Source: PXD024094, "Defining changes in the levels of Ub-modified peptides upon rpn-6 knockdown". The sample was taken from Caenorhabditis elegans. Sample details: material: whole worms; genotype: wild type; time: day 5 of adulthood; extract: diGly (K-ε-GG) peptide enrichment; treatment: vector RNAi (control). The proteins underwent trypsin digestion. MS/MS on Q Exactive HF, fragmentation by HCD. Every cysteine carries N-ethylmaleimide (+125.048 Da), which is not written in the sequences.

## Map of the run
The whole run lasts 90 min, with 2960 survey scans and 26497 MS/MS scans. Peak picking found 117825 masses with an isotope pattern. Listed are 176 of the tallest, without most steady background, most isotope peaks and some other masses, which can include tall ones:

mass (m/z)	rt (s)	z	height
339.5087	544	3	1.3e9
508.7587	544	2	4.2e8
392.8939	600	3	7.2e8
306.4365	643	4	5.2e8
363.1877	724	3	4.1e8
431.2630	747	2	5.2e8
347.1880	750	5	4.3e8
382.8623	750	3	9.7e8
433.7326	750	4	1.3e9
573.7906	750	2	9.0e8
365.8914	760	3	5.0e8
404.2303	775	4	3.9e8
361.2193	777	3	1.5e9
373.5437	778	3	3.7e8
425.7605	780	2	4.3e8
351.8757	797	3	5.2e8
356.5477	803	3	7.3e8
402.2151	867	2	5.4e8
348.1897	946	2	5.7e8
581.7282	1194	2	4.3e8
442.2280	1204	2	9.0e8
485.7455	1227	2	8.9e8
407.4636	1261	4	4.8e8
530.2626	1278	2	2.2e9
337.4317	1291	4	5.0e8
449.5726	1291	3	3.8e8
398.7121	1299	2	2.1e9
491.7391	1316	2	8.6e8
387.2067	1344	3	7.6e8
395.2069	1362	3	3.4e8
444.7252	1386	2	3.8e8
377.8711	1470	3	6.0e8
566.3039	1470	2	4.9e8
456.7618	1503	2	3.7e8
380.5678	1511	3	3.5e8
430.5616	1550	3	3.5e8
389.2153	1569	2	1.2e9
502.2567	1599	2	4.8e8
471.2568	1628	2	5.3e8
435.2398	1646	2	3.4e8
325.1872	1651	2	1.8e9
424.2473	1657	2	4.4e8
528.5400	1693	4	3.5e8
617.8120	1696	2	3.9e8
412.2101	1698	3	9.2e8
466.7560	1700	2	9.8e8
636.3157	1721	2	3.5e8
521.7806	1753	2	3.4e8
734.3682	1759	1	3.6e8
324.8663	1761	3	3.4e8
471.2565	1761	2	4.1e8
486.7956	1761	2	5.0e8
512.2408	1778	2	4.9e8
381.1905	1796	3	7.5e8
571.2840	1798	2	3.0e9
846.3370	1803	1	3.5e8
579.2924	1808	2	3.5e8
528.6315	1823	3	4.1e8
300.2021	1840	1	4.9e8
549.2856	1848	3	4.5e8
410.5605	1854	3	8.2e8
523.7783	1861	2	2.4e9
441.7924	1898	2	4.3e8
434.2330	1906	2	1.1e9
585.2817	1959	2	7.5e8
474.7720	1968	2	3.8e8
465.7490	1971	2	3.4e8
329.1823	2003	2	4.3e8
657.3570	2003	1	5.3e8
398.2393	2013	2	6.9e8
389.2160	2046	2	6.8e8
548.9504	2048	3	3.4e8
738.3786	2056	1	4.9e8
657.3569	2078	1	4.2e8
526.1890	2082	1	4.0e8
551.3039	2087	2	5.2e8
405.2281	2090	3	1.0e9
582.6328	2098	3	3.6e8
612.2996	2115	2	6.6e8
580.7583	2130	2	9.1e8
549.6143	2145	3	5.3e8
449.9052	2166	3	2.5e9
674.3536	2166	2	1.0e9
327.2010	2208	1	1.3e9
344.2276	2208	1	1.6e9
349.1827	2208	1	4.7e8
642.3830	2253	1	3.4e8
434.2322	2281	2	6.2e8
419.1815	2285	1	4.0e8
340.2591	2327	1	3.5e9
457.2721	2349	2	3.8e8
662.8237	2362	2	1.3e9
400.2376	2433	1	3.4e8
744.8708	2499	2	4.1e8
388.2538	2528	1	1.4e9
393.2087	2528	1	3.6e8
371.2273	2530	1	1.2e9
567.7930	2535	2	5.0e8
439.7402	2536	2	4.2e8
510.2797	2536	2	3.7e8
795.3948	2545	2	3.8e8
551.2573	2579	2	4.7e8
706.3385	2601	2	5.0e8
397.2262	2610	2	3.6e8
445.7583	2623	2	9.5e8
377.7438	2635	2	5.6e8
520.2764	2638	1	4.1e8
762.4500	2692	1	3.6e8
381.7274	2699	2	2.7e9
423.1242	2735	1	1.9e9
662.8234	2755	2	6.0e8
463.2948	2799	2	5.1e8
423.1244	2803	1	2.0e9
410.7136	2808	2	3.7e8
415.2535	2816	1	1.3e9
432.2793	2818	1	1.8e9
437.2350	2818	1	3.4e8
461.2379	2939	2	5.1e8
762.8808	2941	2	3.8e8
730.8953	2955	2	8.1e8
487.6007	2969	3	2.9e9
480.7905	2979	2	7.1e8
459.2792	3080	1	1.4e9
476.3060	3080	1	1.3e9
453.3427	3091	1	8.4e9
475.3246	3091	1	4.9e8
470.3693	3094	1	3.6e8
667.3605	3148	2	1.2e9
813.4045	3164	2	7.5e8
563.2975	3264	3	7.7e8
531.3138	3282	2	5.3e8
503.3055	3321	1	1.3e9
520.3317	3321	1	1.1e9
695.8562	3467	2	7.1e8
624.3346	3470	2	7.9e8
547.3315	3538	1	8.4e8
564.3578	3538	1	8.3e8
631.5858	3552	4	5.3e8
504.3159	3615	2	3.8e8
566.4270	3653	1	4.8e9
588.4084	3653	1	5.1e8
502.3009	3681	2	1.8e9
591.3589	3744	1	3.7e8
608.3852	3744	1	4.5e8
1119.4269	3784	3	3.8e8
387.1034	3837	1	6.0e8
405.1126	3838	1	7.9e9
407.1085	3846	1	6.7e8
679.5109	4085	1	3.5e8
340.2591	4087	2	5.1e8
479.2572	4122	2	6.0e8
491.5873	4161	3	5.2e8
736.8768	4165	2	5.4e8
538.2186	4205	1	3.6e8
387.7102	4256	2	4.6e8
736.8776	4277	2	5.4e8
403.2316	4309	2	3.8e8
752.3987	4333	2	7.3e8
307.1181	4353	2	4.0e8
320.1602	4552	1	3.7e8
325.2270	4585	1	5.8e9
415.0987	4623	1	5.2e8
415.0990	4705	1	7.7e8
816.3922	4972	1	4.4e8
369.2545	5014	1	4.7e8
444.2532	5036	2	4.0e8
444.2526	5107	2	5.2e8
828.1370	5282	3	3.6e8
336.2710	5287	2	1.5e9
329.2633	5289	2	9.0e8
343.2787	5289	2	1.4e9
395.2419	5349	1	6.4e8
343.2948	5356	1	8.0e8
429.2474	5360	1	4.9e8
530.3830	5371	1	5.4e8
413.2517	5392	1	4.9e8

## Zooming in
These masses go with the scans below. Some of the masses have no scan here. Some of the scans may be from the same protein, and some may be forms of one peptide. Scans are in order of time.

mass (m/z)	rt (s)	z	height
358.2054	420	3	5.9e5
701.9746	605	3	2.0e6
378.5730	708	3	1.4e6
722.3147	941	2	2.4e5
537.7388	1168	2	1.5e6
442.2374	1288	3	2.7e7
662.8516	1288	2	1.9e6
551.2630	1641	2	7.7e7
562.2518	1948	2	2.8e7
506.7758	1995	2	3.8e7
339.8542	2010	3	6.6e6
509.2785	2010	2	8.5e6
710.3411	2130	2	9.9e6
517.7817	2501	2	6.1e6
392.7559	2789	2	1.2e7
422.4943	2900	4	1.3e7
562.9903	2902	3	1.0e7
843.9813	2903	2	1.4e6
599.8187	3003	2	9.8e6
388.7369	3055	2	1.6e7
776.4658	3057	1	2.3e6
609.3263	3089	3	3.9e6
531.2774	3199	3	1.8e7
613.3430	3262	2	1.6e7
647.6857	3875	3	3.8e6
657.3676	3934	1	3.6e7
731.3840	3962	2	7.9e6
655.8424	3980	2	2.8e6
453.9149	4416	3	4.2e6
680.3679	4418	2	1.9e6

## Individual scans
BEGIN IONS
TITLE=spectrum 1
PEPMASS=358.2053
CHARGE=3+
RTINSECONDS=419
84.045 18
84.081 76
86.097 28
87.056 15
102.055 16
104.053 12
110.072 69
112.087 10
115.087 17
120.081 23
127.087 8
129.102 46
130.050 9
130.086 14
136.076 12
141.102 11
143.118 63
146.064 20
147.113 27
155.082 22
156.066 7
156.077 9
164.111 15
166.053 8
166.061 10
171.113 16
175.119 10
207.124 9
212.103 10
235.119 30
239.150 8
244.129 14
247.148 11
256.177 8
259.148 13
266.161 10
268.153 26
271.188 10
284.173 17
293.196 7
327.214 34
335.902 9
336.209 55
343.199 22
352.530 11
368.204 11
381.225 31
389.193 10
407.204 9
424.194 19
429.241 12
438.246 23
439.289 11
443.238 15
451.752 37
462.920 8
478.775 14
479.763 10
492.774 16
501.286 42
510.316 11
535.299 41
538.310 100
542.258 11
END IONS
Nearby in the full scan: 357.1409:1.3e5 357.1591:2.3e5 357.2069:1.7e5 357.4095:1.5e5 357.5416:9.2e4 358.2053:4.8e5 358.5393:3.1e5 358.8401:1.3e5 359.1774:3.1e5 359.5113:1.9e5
Fragment ions:
| m/z | ion |
|---|---|
| 147.113 | y1 |
| 284.173 | y2 |
| 381.225 | y3 |
| 438.246 | y4 |
| 535.299 | y5 |
| 268.153 | y5++ |
| 451.752 | y8++ |
| 501.286 | y9++ |
| 171.113 | b2 |
| 327.214 | b3 |
| 164.111 | b3++ |
| 538.310 | b5 |
| 129.102 | y1-H2O |
| 130.086 | y1-NH3 |
| 266.161 | y2-H2O |
| 443.238 | y8-NH3++ |
| 492.774 | y9-NH3++ |
| 143.118 | a2 |
| 510.316 | a5 |
| 352.530 | precursor-NH3+++ |
| 127.087 | int PG-CO |
| 155.082 | int PG |
| 207.124 | int PH-CO |
| 212.103 | int PN |
| 235.119 | int PH |
| 256.177 | int VR |
| 368.204 | int RPN |
| 389.193 | int PGPH |
| 84.081 | imm K-NH3 |
| 87.056 | imm N |
| 110.072 | imm H |
| 112.087 | imm R-NH3 |
Suggested sequence: AVRPNPGPHK
P(correct): 99%

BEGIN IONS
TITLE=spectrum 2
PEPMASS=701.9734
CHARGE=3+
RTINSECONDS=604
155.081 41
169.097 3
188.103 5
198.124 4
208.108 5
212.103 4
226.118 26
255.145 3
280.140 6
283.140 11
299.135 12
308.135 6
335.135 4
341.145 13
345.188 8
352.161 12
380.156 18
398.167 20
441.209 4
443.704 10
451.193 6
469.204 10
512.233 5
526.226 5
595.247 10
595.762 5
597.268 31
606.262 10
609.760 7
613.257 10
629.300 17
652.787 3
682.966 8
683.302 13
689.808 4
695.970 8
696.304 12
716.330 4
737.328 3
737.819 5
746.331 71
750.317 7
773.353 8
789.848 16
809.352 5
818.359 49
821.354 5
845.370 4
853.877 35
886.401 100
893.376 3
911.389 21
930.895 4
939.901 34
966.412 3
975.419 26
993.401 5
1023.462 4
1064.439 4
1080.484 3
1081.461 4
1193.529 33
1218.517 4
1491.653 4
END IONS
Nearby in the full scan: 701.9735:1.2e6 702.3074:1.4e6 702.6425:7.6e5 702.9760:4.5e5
Fragment ions:
| m/z | ion |
|---|---|
| 345.188 | y3 |
| 629.300 | y6 |
| 716.330 | y7 |
| 773.353 | y8 |
| 886.401 | y9 |
| 443.704 | y9++ |
| 1023.462 | y10 |
| 512.233 | y10++ |
| 1080.484 | y11 |
| 1193.529 | y12 |
| 597.268 | y12++ |
| 689.808 | y14++ |
| 1491.653 | y15 |
| 746.331 | y15++ |
| 789.848 | y16++ |
| 818.359 | y17++ |
| 853.877 | y18++ |
| 939.901 | y20++ |
| 975.419 | y21++ |
| 682.966 | y22+++ |
| 155.081 | b2 |
| 226.118 | b3 |
| 283.140 | b4 |
| 398.167 | b5 |
| 469.204 | b6 |
| 526.226 | b7 |
| 613.257 | b8 |
| 911.389 | b11 |
| 1081.461 | b13 |
| 1218.517 | b14 |
| 609.760 | b14++ |
| 652.787 | y13-NH3++ |
| 737.328 | y15-H2O++ |
| 737.819 | y15-NH3++ |
| 809.352 | y17-H2O++ |
| 845.370 | y18-NH3++ |
| 930.895 | y20-H2O++ |
| 966.412 | y21-H2O++ |
| 208.108 | b3-H2O |
| 380.156 | b5-H2O |
| 451.193 | b6-H2O |
| 595.247 | b8-H2O |
| 893.376 | b11-H2O |
| 198.124 | a3 |
| 255.145 | a4 |
| 441.209 | a6 |
| 695.970 | precursor-H2O+++ |
| 696.304 | precursor-NH3+++ |
| 169.097 | int PA |
| 299.135 | int P[+15.9949]GQ |
| 308.135 | int P[+15.9949]GH |
| 341.145 | int PAGD |
| 606.262 | int P[+15.9949]GQP[+15.9949]GH |
| 683.302 | y22+++ M+1 |
Suggested sequence: GPAGDAGSP[+15.9949]GQP[+15.9949]GHP[+15.9949]GSP[+15.9949]GNP[+15.9949]GR
P(correct): 75%

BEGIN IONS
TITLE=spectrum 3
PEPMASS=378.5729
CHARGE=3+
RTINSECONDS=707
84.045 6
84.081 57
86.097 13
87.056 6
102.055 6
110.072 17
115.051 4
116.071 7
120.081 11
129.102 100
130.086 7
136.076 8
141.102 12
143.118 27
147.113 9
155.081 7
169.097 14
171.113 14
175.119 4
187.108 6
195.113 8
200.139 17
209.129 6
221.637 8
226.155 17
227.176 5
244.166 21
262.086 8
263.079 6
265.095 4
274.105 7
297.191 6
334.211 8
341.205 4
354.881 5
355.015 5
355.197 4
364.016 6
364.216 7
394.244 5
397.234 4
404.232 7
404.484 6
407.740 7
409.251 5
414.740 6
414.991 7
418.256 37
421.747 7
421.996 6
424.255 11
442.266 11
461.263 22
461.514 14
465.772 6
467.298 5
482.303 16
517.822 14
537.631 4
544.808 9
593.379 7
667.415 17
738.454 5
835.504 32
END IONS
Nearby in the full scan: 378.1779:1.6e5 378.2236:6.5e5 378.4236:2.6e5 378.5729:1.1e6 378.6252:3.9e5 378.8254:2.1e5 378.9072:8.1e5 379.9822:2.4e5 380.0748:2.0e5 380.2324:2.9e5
Fragment ions:
| m/z | ion |
|---|---|
| 147.113 | y1 |
| 244.166 | y2 |
| 442.266 | y4 |
| 221.637 | y4++ |
| 667.415 | y6 |
| 334.211 | y6++ |
| 738.454 | y7 |
| 835.504 | y8 |
| 418.256 | y8++ |
| 482.303 | y9++ |
| 517.822 | y10++ |
| 171.113 | b2 |
| 467.298 | b5 |
| 129.102 | y1-H2O |
| 130.086 | y1-NH3 |
| 226.155 | y2-H2O |
| 424.255 | y4-H2O |
| 409.251 | y8-H2O++ |
| 141.102 | b3-H2O++ |
| 143.118 | a2 |
| 297.191 | int AKP |
| 394.244 | int KPAP |
| 84.081 | imm K-NH3 |
Suggested sequence: VAKPAPKPTPK
P(correct): 99%

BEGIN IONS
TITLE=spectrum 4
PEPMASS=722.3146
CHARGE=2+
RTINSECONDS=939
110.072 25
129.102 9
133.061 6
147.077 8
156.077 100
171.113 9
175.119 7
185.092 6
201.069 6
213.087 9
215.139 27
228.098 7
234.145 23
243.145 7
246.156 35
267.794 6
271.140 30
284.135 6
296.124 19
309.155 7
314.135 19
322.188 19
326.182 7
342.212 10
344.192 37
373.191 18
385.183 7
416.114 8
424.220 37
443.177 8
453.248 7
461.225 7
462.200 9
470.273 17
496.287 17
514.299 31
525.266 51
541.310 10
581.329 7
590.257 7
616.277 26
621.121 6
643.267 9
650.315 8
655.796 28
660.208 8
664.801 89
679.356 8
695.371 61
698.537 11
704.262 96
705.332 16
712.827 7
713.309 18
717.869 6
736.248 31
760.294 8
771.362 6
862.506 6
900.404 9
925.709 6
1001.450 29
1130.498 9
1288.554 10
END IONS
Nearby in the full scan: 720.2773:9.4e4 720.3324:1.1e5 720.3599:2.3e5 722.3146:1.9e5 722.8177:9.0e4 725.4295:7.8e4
Fragment ions:
| m/z | ion |
|---|---|
| 156.077 | y1 |
| 284.135 | y3 |
| 385.183 | y4 |
| 643.267 | y6 |
| 771.362 | y7 |
| 900.404 | y8 |
| 1001.450 | y9 |
| 1130.498 | y10 |
| 616.277 | y11++ |
| 664.801 | y12++ |
| 213.087 | b2 |
| 314.135 | b3 |
| 443.177 | b4 |
| 1288.554 | b12 |
| 655.796 | y12-H2O++ |
| 296.124 | b3-H2O |
| 185.092 | a2 |
| 713.309 | precursor-H2O++ |
| 110.072 | imm H |
Suggested sequence: DPTETEKEETGAH
P(correct): 99%

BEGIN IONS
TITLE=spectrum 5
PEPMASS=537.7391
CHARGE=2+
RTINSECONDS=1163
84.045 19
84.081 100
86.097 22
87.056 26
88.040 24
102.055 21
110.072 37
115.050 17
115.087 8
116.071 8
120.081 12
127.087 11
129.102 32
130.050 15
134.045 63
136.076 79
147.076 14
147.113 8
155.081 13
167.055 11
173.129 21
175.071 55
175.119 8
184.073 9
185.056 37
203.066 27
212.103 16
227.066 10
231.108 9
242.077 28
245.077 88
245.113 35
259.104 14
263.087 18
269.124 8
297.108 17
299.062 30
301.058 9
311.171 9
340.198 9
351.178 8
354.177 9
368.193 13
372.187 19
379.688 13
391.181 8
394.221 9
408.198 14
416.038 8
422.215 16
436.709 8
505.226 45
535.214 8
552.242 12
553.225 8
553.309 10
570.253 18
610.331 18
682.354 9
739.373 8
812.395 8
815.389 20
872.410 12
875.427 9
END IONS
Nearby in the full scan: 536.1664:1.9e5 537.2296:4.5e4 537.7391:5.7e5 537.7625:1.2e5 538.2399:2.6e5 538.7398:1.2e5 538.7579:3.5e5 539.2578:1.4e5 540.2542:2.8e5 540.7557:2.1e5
Fragment ions:
| m/z | ion |
|---|---|
| 134.045 | y1 |
| 263.087 | y2 |
| 505.226 | y3 |
| 815.389 | y6 |
| 408.198 | y6++ |
| 872.410 | y7 |
| 436.709 | y7++ |
| 203.066 | b2 |
| 570.253 | b6 |
| 812.395 | b7 |
| 245.077 | y2-H2O |
| 185.056 | b2-H2O |
| 242.077 | b3-H2O |
| 552.242 | b6-H2O |
| 553.225 | b6-NH3 |
| 88.040 | a1 |
| 175.071 | a2 |
| 269.124 | int GPN |
| 311.171 | int PNV |
| 368.193 | int GPNV |
| 553.309 | int PNVK[+114.0429] |
| 682.354 | int PNVK[+114.0429]E |
| 84.045 | imm E-H2O |
| 87.056 | imm N |
| 102.055 | imm E |
Suggested sequence: DSGPNVK[+114.0429]ED
P(correct): 99%

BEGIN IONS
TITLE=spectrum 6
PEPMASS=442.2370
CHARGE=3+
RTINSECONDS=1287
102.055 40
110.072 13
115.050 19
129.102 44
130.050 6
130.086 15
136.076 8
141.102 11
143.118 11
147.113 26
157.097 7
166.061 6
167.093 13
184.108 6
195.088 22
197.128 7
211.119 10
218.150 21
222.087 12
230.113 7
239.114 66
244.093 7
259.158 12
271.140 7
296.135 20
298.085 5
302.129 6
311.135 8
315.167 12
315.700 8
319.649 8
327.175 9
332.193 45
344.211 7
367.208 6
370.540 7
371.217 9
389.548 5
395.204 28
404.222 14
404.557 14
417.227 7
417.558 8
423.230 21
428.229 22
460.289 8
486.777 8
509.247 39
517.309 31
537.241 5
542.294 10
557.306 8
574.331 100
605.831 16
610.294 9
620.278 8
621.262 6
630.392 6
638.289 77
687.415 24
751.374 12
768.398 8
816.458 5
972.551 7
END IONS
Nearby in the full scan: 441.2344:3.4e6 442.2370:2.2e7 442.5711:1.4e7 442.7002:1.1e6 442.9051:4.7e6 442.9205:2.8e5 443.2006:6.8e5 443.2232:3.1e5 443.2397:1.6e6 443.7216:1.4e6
Fragment ions:
| m/z | ion |
|---|---|
| 147.113 | y1 |
| 218.150 | y2 |
| 332.193 | y3 |
| 574.331 | y4 |
| 687.415 | y5 |
| 344.211 | y5++ |
| 816.458 | y6 |
| 239.114 | b2 |
| 296.135 | b3 |
| 395.204 | b4 |
| 509.247 | b5 |
| 638.289 | b6 |
| 319.649 | b6++ |
| 751.374 | b7 |
| 129.102 | y1-H2O |
| 130.086 | y1-NH3 |
| 315.167 | y3-NH3 |
| 557.306 | y4-NH3 |
| 620.278 | b6-H2O |
| 621.262 | b6-NH3 |
| 311.135 | b6-NH3++ |
| 211.119 | a2 |
| 367.208 | a4 |
| 610.294 | a6 |
| 157.097 | int GV |
| 167.093 | int HG-CO |
| 195.088 | int HG |
| 244.093 | int NE |
| 271.140 | int GVN |
| 102.055 | imm E |
| 110.072 | imm H |
Suggested sequence: THGVNELK[+114.0429]NAK
P(correct): 99%

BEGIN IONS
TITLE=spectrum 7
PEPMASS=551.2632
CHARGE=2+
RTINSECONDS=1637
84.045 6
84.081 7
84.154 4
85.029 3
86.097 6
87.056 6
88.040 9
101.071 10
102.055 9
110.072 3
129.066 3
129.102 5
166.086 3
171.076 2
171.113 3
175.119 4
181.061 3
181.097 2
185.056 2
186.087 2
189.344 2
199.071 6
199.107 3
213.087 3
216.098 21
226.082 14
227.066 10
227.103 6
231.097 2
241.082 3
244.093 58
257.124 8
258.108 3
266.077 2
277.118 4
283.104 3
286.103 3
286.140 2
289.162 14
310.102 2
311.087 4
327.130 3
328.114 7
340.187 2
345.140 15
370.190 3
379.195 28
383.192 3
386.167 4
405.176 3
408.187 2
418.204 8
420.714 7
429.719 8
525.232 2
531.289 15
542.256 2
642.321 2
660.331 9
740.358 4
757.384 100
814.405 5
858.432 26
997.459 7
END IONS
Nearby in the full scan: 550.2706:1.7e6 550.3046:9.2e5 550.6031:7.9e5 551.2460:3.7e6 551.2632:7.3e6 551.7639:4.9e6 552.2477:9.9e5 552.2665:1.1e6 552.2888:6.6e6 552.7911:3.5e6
Fragment ions:
| m/z | ion |
|---|---|
| 175.119 | y1 |
| 289.162 | y2 |
| 418.204 | y3 |
| 531.289 | y4 |
| 660.331 | y5 |
| 757.384 | y6 |
| 379.195 | y6++ |
| 858.432 | y7 |
| 429.719 | y7++ |
| 244.093 | b2 |
| 345.140 | b3 |
| 642.321 | y5-H2O |
| 740.358 | y6-NH3 |
| 370.190 | y6-H2O++ |
| 420.714 | y7-H2O++ |
| 226.082 | b2-H2O |
| 227.066 | b2-NH3 |
| 327.130 | b3-H2O |
| 328.114 | b3-NH3 |
| 87.056 | a1 |
| 216.098 | a2 |
| 542.256 | precursor-H2O++ |
| 171.113 | int TP-CO |
| 181.097 | int TP-H2O |
| 199.107 | int TP |
| 213.087 | int ET-H2O |
| 227.103 | int PE |
| 231.097 | int ET |
| 340.187 | int PEI |
| 84.045 | imm E-H2O |
| 86.097 | imm L/I |
| 102.055 | imm E |
Suggested sequence: NETPEIENR
P(correct): 99%

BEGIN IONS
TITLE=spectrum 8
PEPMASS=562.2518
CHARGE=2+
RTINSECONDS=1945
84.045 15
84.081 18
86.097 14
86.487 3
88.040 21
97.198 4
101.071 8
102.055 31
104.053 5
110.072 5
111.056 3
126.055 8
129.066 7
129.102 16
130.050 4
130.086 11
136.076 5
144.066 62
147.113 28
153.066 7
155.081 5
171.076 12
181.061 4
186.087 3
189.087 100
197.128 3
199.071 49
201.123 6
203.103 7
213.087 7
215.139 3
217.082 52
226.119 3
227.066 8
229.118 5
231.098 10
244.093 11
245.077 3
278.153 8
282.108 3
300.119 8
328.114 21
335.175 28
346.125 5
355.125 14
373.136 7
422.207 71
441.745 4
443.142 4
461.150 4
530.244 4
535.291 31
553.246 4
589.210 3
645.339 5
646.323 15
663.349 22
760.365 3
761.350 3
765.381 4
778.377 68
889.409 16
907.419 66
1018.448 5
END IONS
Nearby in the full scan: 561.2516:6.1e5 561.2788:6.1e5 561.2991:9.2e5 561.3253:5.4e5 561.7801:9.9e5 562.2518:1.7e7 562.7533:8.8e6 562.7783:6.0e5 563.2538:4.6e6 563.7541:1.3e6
Fragment ions:
| m/z | ion |
|---|---|
| 147.113 | y1 |
| 278.153 | y2 |
| 335.175 | y3 |
| 422.207 | y4 |
| 535.291 | y5 |
| 663.349 | y6 |
| 778.377 | y7 |
| 907.419 | y8 |
| 217.082 | b2 |
| 346.125 | b3 |
| 461.150 | b4 |
| 589.210 | b5 |
| 129.102 | y1-H2O |
| 130.086 | y1-NH3 |
| 645.339 | y6-H2O |
| 646.323 | y6-NH3 |
| 760.365 | y7-H2O |
| 761.350 | y7-NH3 |
| 889.409 | y8-H2O |
| 199.071 | b2-H2O |
| 328.114 | b3-H2O |
| 443.142 | b4-H2O |
| 88.040 | a1 |
| 189.087 | a2 |
| 553.246 | precursor-H2O++ |
| 201.123 | int IS |
| 203.103 | int TE-CO |
| 213.087 | int TE-H2O |
| 227.066 | int ED-H2O |
| 231.098 | int TE |
| 244.093 | int DQ |
| 245.077 | int ED |
| 355.125 | int EDQ-H2O |
| 373.136 | int EDQ |
| 84.045 | imm E-H2O |
| 84.081 | imm K-NH3 |
| 86.097 | imm L/I |
| 101.071 | imm Q |
| 102.055 | imm E |
| 104.053 | imm M |
Suggested sequence: DTEDQISGMK
P(correct): 99%

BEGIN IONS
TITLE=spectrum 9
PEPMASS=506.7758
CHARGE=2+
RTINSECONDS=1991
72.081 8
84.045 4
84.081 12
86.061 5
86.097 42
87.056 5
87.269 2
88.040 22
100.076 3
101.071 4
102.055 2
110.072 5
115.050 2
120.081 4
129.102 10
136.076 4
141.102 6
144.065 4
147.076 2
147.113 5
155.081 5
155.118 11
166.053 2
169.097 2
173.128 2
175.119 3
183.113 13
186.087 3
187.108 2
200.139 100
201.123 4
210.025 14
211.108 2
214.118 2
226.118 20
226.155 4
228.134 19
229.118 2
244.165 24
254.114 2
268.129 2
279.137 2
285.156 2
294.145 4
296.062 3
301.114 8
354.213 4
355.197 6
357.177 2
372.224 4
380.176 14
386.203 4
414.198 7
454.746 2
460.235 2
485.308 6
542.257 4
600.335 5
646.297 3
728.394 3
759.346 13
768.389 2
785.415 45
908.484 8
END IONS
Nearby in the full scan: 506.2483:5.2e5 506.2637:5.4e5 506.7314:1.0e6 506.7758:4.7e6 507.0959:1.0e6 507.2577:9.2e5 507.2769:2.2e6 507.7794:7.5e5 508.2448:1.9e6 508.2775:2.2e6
Fragment ions:
| m/z | ion |
|---|---|
| 147.113 | y1 |
| 244.165 | y2 |
| 372.224 | y3 |
| 485.308 | y4 |
| 600.335 | y5 |
| 728.394 | y6 |
| 785.415 | y7 |
| 228.134 | b2 |
| 285.156 | b3 |
| 129.102 | y1-H2O |
| 226.155 | y2-H2O |
| 354.213 | y3-H2O |
| 355.197 | y3-NH3 |
| 768.389 | y7-NH3 |
| 211.108 | b2-NH3 |
| 268.129 | b3-NH3 |
| 87.056 | a1 |
| 200.139 | a2 |
| 186.087 | int GQ |
| 201.123 | int DI-CO |
| 226.118 | int QP |
| 229.118 | int DI |
| 301.114 | int GQD |
| 357.177 | int QDI |
| 414.198 | int IGQD |
| 84.045 | imm Q-NH3 |
| 84.081 | imm K-NH3 |
| 86.097 | imm L/I |
| 88.040 | imm D |
| 101.071 | imm Q |
Suggested sequence: NIGQDIQPK
P(correct): 99%

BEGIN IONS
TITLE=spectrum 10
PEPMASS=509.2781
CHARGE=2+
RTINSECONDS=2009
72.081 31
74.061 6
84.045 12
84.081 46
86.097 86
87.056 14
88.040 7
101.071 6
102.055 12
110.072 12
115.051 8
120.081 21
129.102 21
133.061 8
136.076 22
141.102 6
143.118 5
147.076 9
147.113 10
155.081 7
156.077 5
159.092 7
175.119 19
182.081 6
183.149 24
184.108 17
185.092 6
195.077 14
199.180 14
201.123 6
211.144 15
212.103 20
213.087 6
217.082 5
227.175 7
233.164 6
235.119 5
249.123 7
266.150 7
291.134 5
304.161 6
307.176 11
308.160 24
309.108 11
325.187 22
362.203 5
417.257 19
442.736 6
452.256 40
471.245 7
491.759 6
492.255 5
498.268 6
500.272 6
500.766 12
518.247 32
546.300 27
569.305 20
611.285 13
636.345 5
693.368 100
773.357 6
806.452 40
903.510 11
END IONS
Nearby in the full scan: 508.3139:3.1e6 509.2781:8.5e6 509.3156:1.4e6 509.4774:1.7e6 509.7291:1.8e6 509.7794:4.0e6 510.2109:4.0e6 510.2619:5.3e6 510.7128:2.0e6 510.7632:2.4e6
Fragment ions:
| m/z | ion |
|---|---|
| 175.119 | y1 |
| 417.257 | y2 |
| 546.300 | y3 |
| 693.368 | y4 |
| 806.452 | y5 |
| 903.510 | y6 |
| 452.256 | y6++ |
| 212.103 | b2 |
| 325.187 | b3 |
| 195.077 | b2-NH3 |
| 307.176 | b3-H2O |
| 308.160 | b3-NH3 |
| 87.056 | a1 |
| 184.108 | a2 |
| 500.272 | precursor-H2O++ |
| 500.766 | precursor-NH3++ |
| 183.149 | int PL-CO |
| 211.144 | int PL |
| 84.045 | imm E-H2O |
| 86.097 | imm L/I |
| 102.055 | imm E |
| 120.081 | imm F |
Suggested sequence: NPLFEK[+114.0429]R
P(correct): 99%

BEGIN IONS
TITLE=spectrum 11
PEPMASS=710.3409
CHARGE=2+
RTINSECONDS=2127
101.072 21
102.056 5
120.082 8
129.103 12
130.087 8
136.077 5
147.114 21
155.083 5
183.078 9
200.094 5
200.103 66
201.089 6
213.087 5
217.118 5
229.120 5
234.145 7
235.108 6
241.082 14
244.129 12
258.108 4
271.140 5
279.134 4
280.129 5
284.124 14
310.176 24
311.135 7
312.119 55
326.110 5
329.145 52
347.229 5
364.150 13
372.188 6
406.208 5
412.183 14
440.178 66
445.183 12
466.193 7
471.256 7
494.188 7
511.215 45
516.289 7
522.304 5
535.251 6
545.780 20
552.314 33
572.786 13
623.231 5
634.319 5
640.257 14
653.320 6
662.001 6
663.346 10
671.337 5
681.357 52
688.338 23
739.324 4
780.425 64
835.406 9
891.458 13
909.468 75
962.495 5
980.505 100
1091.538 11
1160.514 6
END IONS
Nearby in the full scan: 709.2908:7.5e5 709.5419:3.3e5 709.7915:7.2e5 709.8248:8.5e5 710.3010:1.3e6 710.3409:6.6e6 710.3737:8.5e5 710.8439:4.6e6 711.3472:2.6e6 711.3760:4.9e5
Fragment ions:
| m/z | ion |
|---|---|
| 147.114 | y1 |
| 310.176 | y2 |
| 552.314 | y3 |
| 681.357 | y4 |
| 780.425 | y5 |
| 909.468 | y6 |
| 980.505 | y7 |
| 241.082 | b2 |
| 312.119 | b3 |
| 440.178 | b4 |
| 511.215 | b5 |
| 640.257 | b6 |
| 739.324 | b7 |
| 129.103 | y1-H2O |
| 130.087 | y1-NH3 |
| 663.346 | y4-H2O |
| 891.458 | y6-H2O |
| 962.495 | y7-H2O |
| 1091.538 | y8-NH3 |
| 545.780 | y8-H2O++ |
| 494.188 | b5-NH3 |
| 623.231 | b6-NH3 |
| 213.087 | a2 |
| 284.124 | a3 |
| 412.183 | a4 |
| 183.078 | int EA-H2O |
| 200.103 | int AQ |
| 201.089 | int EA |
| 229.120 | int EV |
| 271.140 | int AQA |
| 311.135 | int EAQ-H2O |
| 329.145 | int EAQ |
| 372.188 | int EK[+114.0429] |
| 406.208 | int K[+114.0429]Y |
| 471.256 | int VEK[+114.0429] |
| 535.251 | int EK[+114.0429]Y |
| 634.319 | int VEK[+114.0429]Y |
| 101.072 | imm Q |
| 102.056 | imm E |
| 136.077 | imm Y |
Suggested sequence: [-17.0265]-QEAQAEVEK[+114.0429]YK
P(correct): 99%

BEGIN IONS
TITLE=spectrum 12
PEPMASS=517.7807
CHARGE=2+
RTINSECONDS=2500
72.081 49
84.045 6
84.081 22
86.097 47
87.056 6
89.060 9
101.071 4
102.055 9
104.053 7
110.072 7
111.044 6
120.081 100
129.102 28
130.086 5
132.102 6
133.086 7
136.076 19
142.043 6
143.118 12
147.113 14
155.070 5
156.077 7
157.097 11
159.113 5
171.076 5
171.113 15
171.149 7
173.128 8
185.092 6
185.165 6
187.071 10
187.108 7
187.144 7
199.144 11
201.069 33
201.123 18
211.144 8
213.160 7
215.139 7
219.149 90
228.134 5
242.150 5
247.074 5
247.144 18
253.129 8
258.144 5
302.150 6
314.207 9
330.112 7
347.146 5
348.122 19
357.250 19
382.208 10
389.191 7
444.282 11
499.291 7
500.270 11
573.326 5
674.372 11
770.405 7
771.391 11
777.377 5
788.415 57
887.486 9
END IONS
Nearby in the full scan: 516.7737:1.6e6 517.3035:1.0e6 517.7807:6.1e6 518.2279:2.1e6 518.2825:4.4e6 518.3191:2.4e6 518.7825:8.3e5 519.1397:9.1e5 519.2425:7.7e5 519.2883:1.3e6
Fragment ions:
| m/z | ion |
|---|---|
| 147.113 | y1 |
| 357.250 | y3 |
| 444.282 | y4 |
| 573.326 | y5 |
| 674.372 | y6 |
| 788.415 | y7 |
| 887.486 | y8 |
| 247.144 | b2 |
| 129.102 | y1-H2O |
| 130.086 | y1-NH3 |
| 770.405 | y7-H2O |
| 771.391 | y7-NH3 |
| 219.149 | a2 |
| 157.097 | int SP-CO |
| 185.092 | int SP |
| 211.144 | int PL |
| 72.081 | imm V |
| 84.045 | imm E-H2O |
| 84.081 | imm K-NH3 |
| 86.097 | imm L/I |
| 87.056 | imm N |
| 102.055 | imm E |
| 120.081 | imm F |
Suggested sequence: FVNTESPLK
P(correct): 99%

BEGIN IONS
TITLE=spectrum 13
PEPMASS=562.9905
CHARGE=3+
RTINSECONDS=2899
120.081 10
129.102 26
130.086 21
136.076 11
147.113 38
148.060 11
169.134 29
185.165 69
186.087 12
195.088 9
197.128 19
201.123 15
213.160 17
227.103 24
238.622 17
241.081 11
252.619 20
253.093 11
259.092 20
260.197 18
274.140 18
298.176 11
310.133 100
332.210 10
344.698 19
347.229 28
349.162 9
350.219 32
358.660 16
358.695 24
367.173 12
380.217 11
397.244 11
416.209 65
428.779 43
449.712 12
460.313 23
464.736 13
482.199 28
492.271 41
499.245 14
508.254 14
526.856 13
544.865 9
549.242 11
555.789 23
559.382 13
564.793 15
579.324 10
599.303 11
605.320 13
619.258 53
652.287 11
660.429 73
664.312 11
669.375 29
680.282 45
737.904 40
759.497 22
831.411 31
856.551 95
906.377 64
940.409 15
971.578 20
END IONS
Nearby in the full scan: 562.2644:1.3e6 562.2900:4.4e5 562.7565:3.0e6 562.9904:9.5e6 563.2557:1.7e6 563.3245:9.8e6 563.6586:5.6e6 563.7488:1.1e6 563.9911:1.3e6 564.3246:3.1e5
Fragment ions:
| m/z | ion |
|---|---|
| 147.113 | y1 |
| 260.197 | y2 |
| 347.229 | y3 |
| 460.313 | y4 |
| 559.382 | y5 |
| 660.429 | y6 |
| 759.497 | y7 |
| 856.551 | y8 |
| 428.779 | y8++ |
| 971.578 | y9 |
| 669.375 | y13++ |
| 737.904 | y14++ |
| 492.271 | y14+++ |
| 213.160 | b2 |
| 350.219 | b3 |
| 579.324 | b6 |
| 358.695 | b7++ |
| 831.411 | b8 |
| 416.209 | b8++ |
| 464.736 | b9++ |
| 564.793 | b11++ |
| 129.102 | y1-H2O |
| 130.086 | y1-NH3 |
| 332.210 | b3-H2O |
| 555.789 | b11-H2O++ |
| 605.320 | b12-H2O++ |
| 185.165 | a2 |
| 169.134 | int PV-CO |
| 195.088 | int HG |
| 197.128 | int PV |
| 201.123 | int VT |
| 253.093 | int HD |
| 298.176 | int PVT |
| 367.173 | int HGAT |
| 397.244 | int PVTV |
Suggested sequence: LVHGATHDPVTVISIK
P(correct): 99%

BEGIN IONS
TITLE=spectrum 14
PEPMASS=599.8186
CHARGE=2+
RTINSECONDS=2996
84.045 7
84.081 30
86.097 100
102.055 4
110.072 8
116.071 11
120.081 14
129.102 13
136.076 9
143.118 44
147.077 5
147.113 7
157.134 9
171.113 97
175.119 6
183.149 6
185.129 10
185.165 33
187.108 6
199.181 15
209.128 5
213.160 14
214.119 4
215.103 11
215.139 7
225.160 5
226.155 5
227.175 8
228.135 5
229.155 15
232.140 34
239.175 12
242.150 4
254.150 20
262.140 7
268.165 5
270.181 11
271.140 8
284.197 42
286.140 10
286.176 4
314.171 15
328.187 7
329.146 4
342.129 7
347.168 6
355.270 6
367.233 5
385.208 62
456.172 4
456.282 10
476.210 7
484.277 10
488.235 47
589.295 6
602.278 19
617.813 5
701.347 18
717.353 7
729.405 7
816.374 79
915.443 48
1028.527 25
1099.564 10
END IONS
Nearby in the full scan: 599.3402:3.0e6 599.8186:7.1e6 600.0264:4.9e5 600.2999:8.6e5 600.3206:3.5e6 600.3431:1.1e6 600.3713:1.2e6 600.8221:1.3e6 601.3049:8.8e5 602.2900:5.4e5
Fragment ions:
| m/z | ion |
|---|---|
| 147.113 | y1 |
| 262.140 | y2 |
| 488.235 | y4 |
| 602.278 | y5 |
| 701.347 | y6 |
| 816.374 | y7 |
| 915.443 | y8 |
| 1028.527 | y9 |
| 1099.564 | y10 |
| 171.113 | b2 |
| 284.197 | b3 |
| 129.102 | y1-H2O |
| 143.118 | a2 |
| 157.134 | int AL-CO |
| 185.129 | int AL |
| 185.165 | int LV-CO |
| 187.108 | int VD-CO |
| 213.160 | int LV |
| 214.119 | int VN |
| 215.103 | int VD |
| 314.171 | int VDV |
| 328.187 | int LVD |
| 329.146 | int DVN |
| 342.129 | int PED |
| 456.172 | int NPED |
| 84.045 | imm E-H2O |
| 84.081 | imm K-NH3 |
| 86.097 | imm L/I |
| 102.055 | imm E |
Suggested sequence: VALVDVNPEDK
P(correct): 99%

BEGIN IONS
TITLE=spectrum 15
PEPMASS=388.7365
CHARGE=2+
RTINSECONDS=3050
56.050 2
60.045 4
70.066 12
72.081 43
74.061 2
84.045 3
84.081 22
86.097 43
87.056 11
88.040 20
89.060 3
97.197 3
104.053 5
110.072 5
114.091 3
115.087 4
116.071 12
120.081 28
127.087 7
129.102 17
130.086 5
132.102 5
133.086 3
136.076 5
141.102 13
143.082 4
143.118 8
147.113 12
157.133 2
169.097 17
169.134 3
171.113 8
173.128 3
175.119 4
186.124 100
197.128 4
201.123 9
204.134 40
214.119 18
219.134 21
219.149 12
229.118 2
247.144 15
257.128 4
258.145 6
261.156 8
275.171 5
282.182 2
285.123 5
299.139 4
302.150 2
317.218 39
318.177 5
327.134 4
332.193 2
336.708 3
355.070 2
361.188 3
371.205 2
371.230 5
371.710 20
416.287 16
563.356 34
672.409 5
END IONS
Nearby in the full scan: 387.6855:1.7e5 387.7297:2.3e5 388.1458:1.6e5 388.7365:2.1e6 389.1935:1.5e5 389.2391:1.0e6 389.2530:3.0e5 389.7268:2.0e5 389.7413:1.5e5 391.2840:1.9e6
Fragment ions:
| m/z | ion |
|---|---|
| 147.113 | y1 |
| 204.134 | y2 |
| 317.218 | y3 |
| 416.287 | y4 |
| 563.356 | y5 |
| 282.182 | y5++ |
| 214.119 | b2 |
| 361.188 | b3 |
| 129.102 | y1-H2O |
| 130.086 | y1-NH3 |
| 87.056 | a1 |
| 186.124 | a2 |
| 143.118 | int IG-CO |
| 171.113 | int IG |
| 219.149 | int VF-CO |
| 247.144 | int VF |
| 72.081 | imm V |
| 84.081 | imm K-NH3 |
| 86.097 | imm L/I |
| 120.081 | imm F |
Suggested sequence: NVFVIGK
P(correct): 98%

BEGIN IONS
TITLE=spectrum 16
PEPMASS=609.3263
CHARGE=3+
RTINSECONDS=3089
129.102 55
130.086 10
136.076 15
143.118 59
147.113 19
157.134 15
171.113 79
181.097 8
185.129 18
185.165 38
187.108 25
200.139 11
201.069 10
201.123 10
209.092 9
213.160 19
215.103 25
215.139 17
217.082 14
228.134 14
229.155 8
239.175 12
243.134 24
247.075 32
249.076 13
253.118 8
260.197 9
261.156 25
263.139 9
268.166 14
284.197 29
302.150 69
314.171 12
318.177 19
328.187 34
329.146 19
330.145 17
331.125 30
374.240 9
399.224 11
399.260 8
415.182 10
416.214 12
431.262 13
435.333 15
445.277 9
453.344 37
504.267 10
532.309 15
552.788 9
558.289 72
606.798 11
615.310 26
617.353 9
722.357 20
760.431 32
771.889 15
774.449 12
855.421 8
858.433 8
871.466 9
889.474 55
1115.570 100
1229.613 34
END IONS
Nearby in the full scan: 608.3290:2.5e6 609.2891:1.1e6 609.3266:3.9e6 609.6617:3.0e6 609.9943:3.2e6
Relative to scan 14, this peptide measures about 627.33 Da heavier. Shared peaks include scan 14's b2, b3 and y1. Moved by the same mass: that scan's y2 to 889.474 (y7 here), y4 to 1115.570 (y9 here), y5 to 1229.613 (y10 here).
Fragment ions:
| m/z | ion |
|---|---|
| 147.113 | y1 |
| 261.156 | y2 |
| 374.240 | y3 |
| 445.277 | y4 |
| 532.309 | y5 |
| 774.449 | y6 |
| 889.474 | y7 |
| 1115.570 | y9 |
| 558.289 | y9++ |
| 1229.613 | y10 |
| 615.310 | y10++ |
| 722.357 | y12++ |
| 771.889 | y13++ |
| 171.113 | b2 |
| 284.197 | b3 |
| 129.102 | y1-H2O |
| 130.086 | y1-NH3 |
| 871.466 | y7-H2O |
| 606.798 | y10-NH3++ |
| 143.118 | a2 |
| 157.134 | int AL-CO |
| 185.129 | int AL |
| 185.165 | int LV-CO |
| 187.108 | int VD-CO |
| 200.139 | int LN-CO |
| 213.160 | int LV |
| 215.103 | int VD |
| 228.134 | int LN |
| 314.171 | int VDV |
| 328.187 | int LVD |
| 329.146 | int DVN |
| 399.224 | int ALVD |
Suggested sequence: VALVDVNPEDK[+114.0429]SALNK
P(correct): 99%

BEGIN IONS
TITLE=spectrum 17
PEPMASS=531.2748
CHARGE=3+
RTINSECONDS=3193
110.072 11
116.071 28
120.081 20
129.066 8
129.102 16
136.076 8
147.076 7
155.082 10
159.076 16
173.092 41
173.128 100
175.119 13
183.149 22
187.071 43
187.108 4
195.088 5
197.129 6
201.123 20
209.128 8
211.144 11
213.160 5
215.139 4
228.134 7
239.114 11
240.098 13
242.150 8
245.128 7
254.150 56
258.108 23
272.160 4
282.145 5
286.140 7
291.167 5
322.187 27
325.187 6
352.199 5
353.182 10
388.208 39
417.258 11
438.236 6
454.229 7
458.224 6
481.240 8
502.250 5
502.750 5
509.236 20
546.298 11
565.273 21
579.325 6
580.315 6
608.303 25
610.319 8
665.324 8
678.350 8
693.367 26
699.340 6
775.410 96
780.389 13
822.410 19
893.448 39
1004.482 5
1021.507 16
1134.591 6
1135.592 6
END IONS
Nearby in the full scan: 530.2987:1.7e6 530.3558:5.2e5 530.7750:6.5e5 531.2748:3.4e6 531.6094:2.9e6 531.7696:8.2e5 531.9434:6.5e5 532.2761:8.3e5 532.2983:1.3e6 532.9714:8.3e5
Fragment ions:
| m/z | ion |
|---|---|
| 175.119 | y1 |
| 417.258 | y2 |
| 546.298 | y3 |
| 693.367 | y4 |
| 822.410 | y5 |
| 893.448 | y6 |
| 1021.507 | y7 |
| 1134.591 | y8 |
| 201.123 | b2 |
| 458.224 | b4 |
| 1004.482 | y7-NH3 |
| 502.250 | y7-H2O++ |
| 173.128 | a2 |
| 120.081 | imm F |
| 502.750 | y7-H2O++ M+1 |
| 1135.592 | y8 M+1 |
Suggested sequence: SIEQIQAEFEK[+114.0429]R
P(correct): 99%

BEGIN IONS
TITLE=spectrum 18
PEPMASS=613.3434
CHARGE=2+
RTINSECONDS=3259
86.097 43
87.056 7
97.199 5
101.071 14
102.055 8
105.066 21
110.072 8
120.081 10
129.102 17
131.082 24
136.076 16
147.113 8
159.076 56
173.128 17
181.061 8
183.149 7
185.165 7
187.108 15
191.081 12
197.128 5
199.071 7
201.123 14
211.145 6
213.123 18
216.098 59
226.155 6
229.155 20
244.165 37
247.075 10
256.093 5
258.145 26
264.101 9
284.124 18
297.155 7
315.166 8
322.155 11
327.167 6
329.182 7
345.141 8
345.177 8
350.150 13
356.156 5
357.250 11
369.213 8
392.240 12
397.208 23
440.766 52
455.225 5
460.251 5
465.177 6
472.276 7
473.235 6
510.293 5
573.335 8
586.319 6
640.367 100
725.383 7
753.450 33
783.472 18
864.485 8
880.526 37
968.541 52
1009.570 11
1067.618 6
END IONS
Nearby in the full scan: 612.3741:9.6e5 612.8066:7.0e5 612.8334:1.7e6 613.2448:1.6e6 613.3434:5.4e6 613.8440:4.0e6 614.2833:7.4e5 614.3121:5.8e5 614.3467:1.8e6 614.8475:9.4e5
Fragment ions:
| m/z | ion |
|---|---|
| 147.113 | y1 |
| 244.165 | y2 |
| 357.250 | y3 |
| 472.276 | y4 |
| 640.367 | y6 |
| 753.450 | y7 |
| 968.541 | y9 |
| 1067.618 | y10 |
| 159.076 | b2 |
| 258.145 | b3 |
| 345.177 | b4 |
| 473.235 | b5 |
| 586.319 | b6 |
| 129.102 | y1-H2O |
| 226.155 | y2-H2O |
| 864.485 | y8-NH3 |
| 327.167 | b4-H2O |
| 455.225 | b5-H2O |
| 131.082 | a2 |
| 183.149 | int LP-CO |
| 187.108 | int VS |
| 211.145 | int LP |
| 216.098 | int SQ |
| 284.124 | int PAD |
| 297.155 | int VSQ-H2O |
| 315.166 | int VSQ |
| 329.182 | int SQL |
| 397.208 | int LPAD |
| 86.097 | imm L/I |
| 101.071 | imm Q |
Suggested sequence: SAVSQLPADLPK
P(correct): 99%

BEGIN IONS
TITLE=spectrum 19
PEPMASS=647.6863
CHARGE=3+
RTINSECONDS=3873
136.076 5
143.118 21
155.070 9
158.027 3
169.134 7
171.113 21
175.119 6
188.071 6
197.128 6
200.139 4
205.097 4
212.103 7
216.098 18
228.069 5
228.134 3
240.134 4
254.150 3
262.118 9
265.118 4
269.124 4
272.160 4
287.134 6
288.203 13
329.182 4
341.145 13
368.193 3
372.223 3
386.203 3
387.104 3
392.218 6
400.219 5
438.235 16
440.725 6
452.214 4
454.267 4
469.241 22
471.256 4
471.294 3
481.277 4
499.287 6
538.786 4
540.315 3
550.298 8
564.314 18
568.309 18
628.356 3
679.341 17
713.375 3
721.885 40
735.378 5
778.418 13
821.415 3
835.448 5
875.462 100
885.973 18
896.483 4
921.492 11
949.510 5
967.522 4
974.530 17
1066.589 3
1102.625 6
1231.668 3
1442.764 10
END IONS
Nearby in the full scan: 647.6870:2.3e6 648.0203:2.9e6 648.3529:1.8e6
Fragment ions:
| m/z | ion |
|---|---|
| 175.119 | y1 |
| 288.203 | y2 |
| 564.314 | y4 |
| 679.341 | y5 |
| 875.462 | y7 |
| 438.235 | y7++ |
| 974.530 | y8 |
| 1102.625 | y9 |
| 1231.668 | y10 |
| 1442.764 | y12 |
| 721.885 | y12++ |
| 835.448 | y14++ |
| 885.973 | y15++ |
| 921.492 | y16++ |
| 171.113 | b2 |
| 272.160 | b3 |
| 386.203 | b4 |
| 499.287 | b5 |
| 967.522 | b9 |
| 1066.589 | b10 |
| 400.219 | y3-NH3 |
| 713.375 | y12-NH3++ |
| 254.150 | b3-H2O |
| 368.193 | b4-H2O |
| 481.277 | b5-H2O |
| 821.415 | b8-H2O |
| 949.510 | b9-H2O |
| 143.118 | a2 |
| 471.294 | a5 |
| 169.134 | int VP-CO |
| 197.128 | int VP |
| 200.139 | int NL-CO |
| 212.103 | int PN |
| 216.098 | int TN |
| 228.134 | int NL |
| 269.124 | int ATN-H2O |
| 287.134 | int ATN |
| 329.182 | int TNL |
| 341.145 | int PNE |
| 454.267 | int EKVP |
| 469.241 | int PNEK |
| 471.256 | int NEKV |
| 568.309 | int PNEKV |
Suggested sequence: VATNLPNEKVPVDFEIR
P(correct): 99%

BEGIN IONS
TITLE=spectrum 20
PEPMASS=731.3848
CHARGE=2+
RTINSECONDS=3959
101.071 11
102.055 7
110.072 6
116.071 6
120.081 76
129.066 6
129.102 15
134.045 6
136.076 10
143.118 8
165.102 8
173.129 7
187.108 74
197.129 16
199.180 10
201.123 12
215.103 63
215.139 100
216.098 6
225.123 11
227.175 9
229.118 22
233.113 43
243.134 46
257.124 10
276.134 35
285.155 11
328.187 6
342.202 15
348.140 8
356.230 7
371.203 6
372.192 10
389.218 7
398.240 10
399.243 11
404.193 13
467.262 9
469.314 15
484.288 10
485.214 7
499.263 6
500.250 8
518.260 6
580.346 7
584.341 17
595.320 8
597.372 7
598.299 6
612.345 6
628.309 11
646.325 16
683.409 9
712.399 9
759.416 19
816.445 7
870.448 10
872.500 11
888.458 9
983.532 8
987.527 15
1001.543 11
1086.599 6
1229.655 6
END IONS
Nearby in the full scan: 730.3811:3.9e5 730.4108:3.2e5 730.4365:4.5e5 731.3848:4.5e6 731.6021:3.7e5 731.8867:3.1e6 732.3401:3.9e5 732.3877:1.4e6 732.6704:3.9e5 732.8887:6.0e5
Fragment ions:
| m/z | ion |
|---|---|
| 134.045 | y1 |
| 233.113 | y2 |
| 348.140 | y3 |
| 816.445 | y6 |
| 243.134 | b2 |
| 518.260 | b4 |
| 646.325 | b5 |
| 888.458 | b6 |
| 1001.543 | b7 |
| 1229.655 | b9 |
| 215.103 | y2-H2O |
| 225.123 | b2-H2O |
| 372.192 | b3-H2O |
| 500.250 | b4-H2O |
| 628.309 | b5-H2O |
| 870.448 | b6-H2O |
| 983.532 | b7-H2O |
| 102.055 | a1 |
| 215.139 | a2 |
| 199.180 | int LI-CO |
| 201.123 | int ID-CO |
| 227.175 | int LI |
| 229.118 | int ID |
| 257.124 | int QQ |
| 276.134 | int FQ |
| 328.187 | int IDV |
| 342.202 | int LID |
| 356.230 | int K[+114.0429]L |
| 371.203 | int QK[+114.0429] |
| 389.218 | int IFQ |
| 404.193 | int FQQ |
| 469.314 | int K[+114.0429]LI |
| 484.288 | int QK[+114.0429]L |
| 499.263 | int QQK[+114.0429] |
| 584.341 | int K[+114.0429]LID |
| 597.372 | int QK[+114.0429]LI |
| 612.345 | int QQK[+114.0429]L |
| 101.071 | imm Q |
| 120.081 | imm F |
Suggested sequence: EIFQQK[+114.0429]LIDVD
P(correct): 99%

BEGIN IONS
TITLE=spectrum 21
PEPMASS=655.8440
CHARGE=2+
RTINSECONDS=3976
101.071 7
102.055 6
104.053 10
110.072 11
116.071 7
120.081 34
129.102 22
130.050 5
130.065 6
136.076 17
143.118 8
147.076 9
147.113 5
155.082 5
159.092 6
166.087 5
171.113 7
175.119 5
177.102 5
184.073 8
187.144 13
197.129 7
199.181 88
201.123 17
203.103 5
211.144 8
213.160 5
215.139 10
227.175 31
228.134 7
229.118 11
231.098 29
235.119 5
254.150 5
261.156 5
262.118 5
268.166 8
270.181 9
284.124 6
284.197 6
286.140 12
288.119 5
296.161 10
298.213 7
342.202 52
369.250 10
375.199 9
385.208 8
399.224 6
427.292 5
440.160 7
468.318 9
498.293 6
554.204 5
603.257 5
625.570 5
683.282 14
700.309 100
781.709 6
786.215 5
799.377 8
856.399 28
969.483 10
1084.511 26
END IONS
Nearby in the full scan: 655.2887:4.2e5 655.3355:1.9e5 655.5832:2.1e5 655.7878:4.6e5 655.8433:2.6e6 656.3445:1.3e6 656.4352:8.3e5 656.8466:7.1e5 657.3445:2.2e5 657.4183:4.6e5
Fragment ions:
| m/z | ion |
|---|---|
| 147.113 | y1 |
| 261.156 | y2 |
| 375.199 | y3 |
| 603.257 | y4 |
| 700.309 | y5 |
| 799.377 | y6 |
| 856.399 | y7 |
| 969.483 | y8 |
| 1084.511 | y9 |
| 227.175 | b2 |
| 342.202 | b3 |
| 129.102 | y1-H2O |
| 683.282 | y5-NH3 |
| 199.181 | a2 |
| 143.118 | int IG-CO |
| 171.113 | int IG |
| 197.129 | int VP |
| 201.123 | int ID-CO |
| 229.118 | int ID |
| 254.150 | int GVP |
| 270.181 | int IGV |
| 286.140 | int DIG |
| 385.208 | int DIGV |
| 399.224 | int IDIG |
| 440.160 | int PCN |
| 554.204 | int PCNN |
Suggested sequence: LIDIGVPCNNK
P(correct): 99%

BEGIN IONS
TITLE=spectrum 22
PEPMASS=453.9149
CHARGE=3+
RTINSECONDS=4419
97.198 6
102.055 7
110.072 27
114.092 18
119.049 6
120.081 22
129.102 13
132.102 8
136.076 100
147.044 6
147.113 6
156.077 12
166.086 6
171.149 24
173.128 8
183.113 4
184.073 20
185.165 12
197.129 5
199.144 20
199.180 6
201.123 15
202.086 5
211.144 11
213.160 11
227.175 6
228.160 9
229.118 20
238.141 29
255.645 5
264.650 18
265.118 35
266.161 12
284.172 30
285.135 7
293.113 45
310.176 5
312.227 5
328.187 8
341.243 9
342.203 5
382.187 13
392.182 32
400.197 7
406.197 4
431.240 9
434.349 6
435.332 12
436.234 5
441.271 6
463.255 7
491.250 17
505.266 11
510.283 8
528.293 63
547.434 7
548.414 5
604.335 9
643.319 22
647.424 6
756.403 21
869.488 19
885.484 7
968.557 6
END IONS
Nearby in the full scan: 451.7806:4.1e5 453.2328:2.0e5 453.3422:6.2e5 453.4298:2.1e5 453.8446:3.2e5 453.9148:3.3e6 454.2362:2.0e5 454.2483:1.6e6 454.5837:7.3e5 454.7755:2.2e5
Fragment ions:
| m/z | ion |
|---|---|
| 147.113 | y1 |
| 284.172 | y2 |
| 431.240 | y3 |
| 528.293 | y4 |
| 264.650 | y4++ |
| 643.319 | y5 |
| 756.403 | y6 |
| 869.488 | y7 |
| 968.557 | y8 |
| 293.113 | b2 |
| 392.182 | b3 |
| 491.250 | b4 |
| 604.335 | b5 |
| 129.102 | y1-H2O |
| 266.161 | y2-H2O |
| 510.283 | y4-H2O |
| 265.118 | a2 |
| 463.255 | a4 |
| 171.149 | int VV-CO |
| 185.165 | int VL-CO |
| 199.144 | int VV |
| 199.180 | int LI-CO |
| 201.123 | int EV-CO |
| 213.160 | int VL |
| 227.175 | int LI |
| 229.118 | int EV |
| 285.135 | int FH |
| 310.176 | int EVV-H2O |
| 312.227 | int VVL |
| 328.187 | int EVV |
| 342.203 | int LID |
| 382.187 | int PFH |
| 441.271 | int EVVL |
| 102.055 | imm E |
| 110.072 | imm H |
| 120.081 | imm F |
| 136.076 | imm Y |
Suggested sequence: YEVVLIDPFHK
P(correct): 99%

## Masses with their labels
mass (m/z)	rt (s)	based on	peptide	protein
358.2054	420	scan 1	AVRPNPGPHK	rps-4
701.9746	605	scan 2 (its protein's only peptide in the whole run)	GPAGDAGSP[+15.9949]GQP[+15.9949]GHP[+15.9949]GSP[+15.9949]GNP[+15.9949]GR (uncertain)	col-142, if the peptide is right (rests on one peptide)
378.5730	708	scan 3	VAKPAPKPTPK	lem-2
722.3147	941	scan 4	DPTETEKEETGAH	rps-0
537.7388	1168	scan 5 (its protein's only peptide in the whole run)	DSGPNVK[+114.0429]ED	Major facilitator superfamily (MFS) profile domain-containing protein (A0A0K3AVV4) (rests on one peptide)
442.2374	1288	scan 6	THGVNELK[+114.0429]NAK	rpl-15
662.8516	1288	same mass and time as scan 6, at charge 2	THGVNELK[+114.0429]NAK	rpl-15
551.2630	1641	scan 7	NETPEIENR	atp-5
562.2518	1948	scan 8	DTEDQISGMK	vha-10
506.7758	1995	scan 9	NIGQDIQPK	rpl-7A
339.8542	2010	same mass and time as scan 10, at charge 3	NPLFEK[+114.0429]R	rpl-7A
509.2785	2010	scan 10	NPLFEK[+114.0429]R	rpl-7A
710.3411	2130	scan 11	[-17.0265]-QEAQAEVEK[+114.0429]YK	vha-10
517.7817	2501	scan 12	FVNTESPLK	rps-0
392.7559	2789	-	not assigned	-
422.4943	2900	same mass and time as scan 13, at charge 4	LVHGATHDPVTVISIK	mif-2
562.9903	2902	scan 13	LVHGATHDPVTVISIK	mif-2
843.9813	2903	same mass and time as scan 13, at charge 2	LVHGATHDPVTVISIK	mif-2
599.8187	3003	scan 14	VALVDVNPEDK	rpl-7A
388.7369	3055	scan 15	NVFVIGK	rps-4
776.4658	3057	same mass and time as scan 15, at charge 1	NVFVIGK	rps-4
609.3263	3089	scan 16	VALVDVNPEDK[+114.0429]SALNK	rpl-7A
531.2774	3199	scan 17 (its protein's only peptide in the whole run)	SIEQIQAEFEK[+114.0429]R	fgt-1 (rests on one peptide)
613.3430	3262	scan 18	SAVSQLPADLPK	atp-5
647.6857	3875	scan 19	VATNLPNEKVPVDFEIR	mif-2
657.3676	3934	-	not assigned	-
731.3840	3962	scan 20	EIFQQK[+114.0429]LIDVD	cdo-1
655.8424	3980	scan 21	LIDIGVPCNNK	rps-0
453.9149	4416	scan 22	YEVVLIDPFHK	rpl-15
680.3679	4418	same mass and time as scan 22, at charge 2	YEVVLIDPFHK	rpl-15

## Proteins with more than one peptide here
- Scans 1 and 15: 2 peptides of Small ribosomal subunit protein eS4 (rps-4, Q9N3X2). These scans cover residues 27-36 and 223-229 of its 259 residues.
- Scans 4, 12 and 21: 3 peptides of Small ribosomal subunit protein uS2 (rps-0, P46769). These scans cover residues 147-166 and 211-223 of its 276 residues.
- Scans 6 and 22: 2 peptides of Large ribosomal subunit protein eL15 (rpl-15, P91374). These scans cover residues 86-96 and 130-140 of its 204 residues.
- Scans 7 and 18: 2 peptides of ATP synthase subunit d, mitochondrial (atp-5, Q17763). These scans cover residues 42-53 and 167-175 of its 191 residues.
- Scans 8 and 11: 2 peptides of Probable V-type proton ATPase subunit G (vha-10, P91303). These scans cover residues 38-48 and 76-85 of its 126 residues.
- Scans 9, 10, 14 and 16: 4 peptides of Large ribosomal subunit protein eL8 (rpl-7A, Q966C6). These scans cover residues 30-36, 41-49 and 203-218 of its 265 residues.
- Scans 13 and 19: 2 peptides of MIF-like protein mif-2 (mif-2, Q18785). These scans cover residues 6-22 and 48-63 of its 120 residues.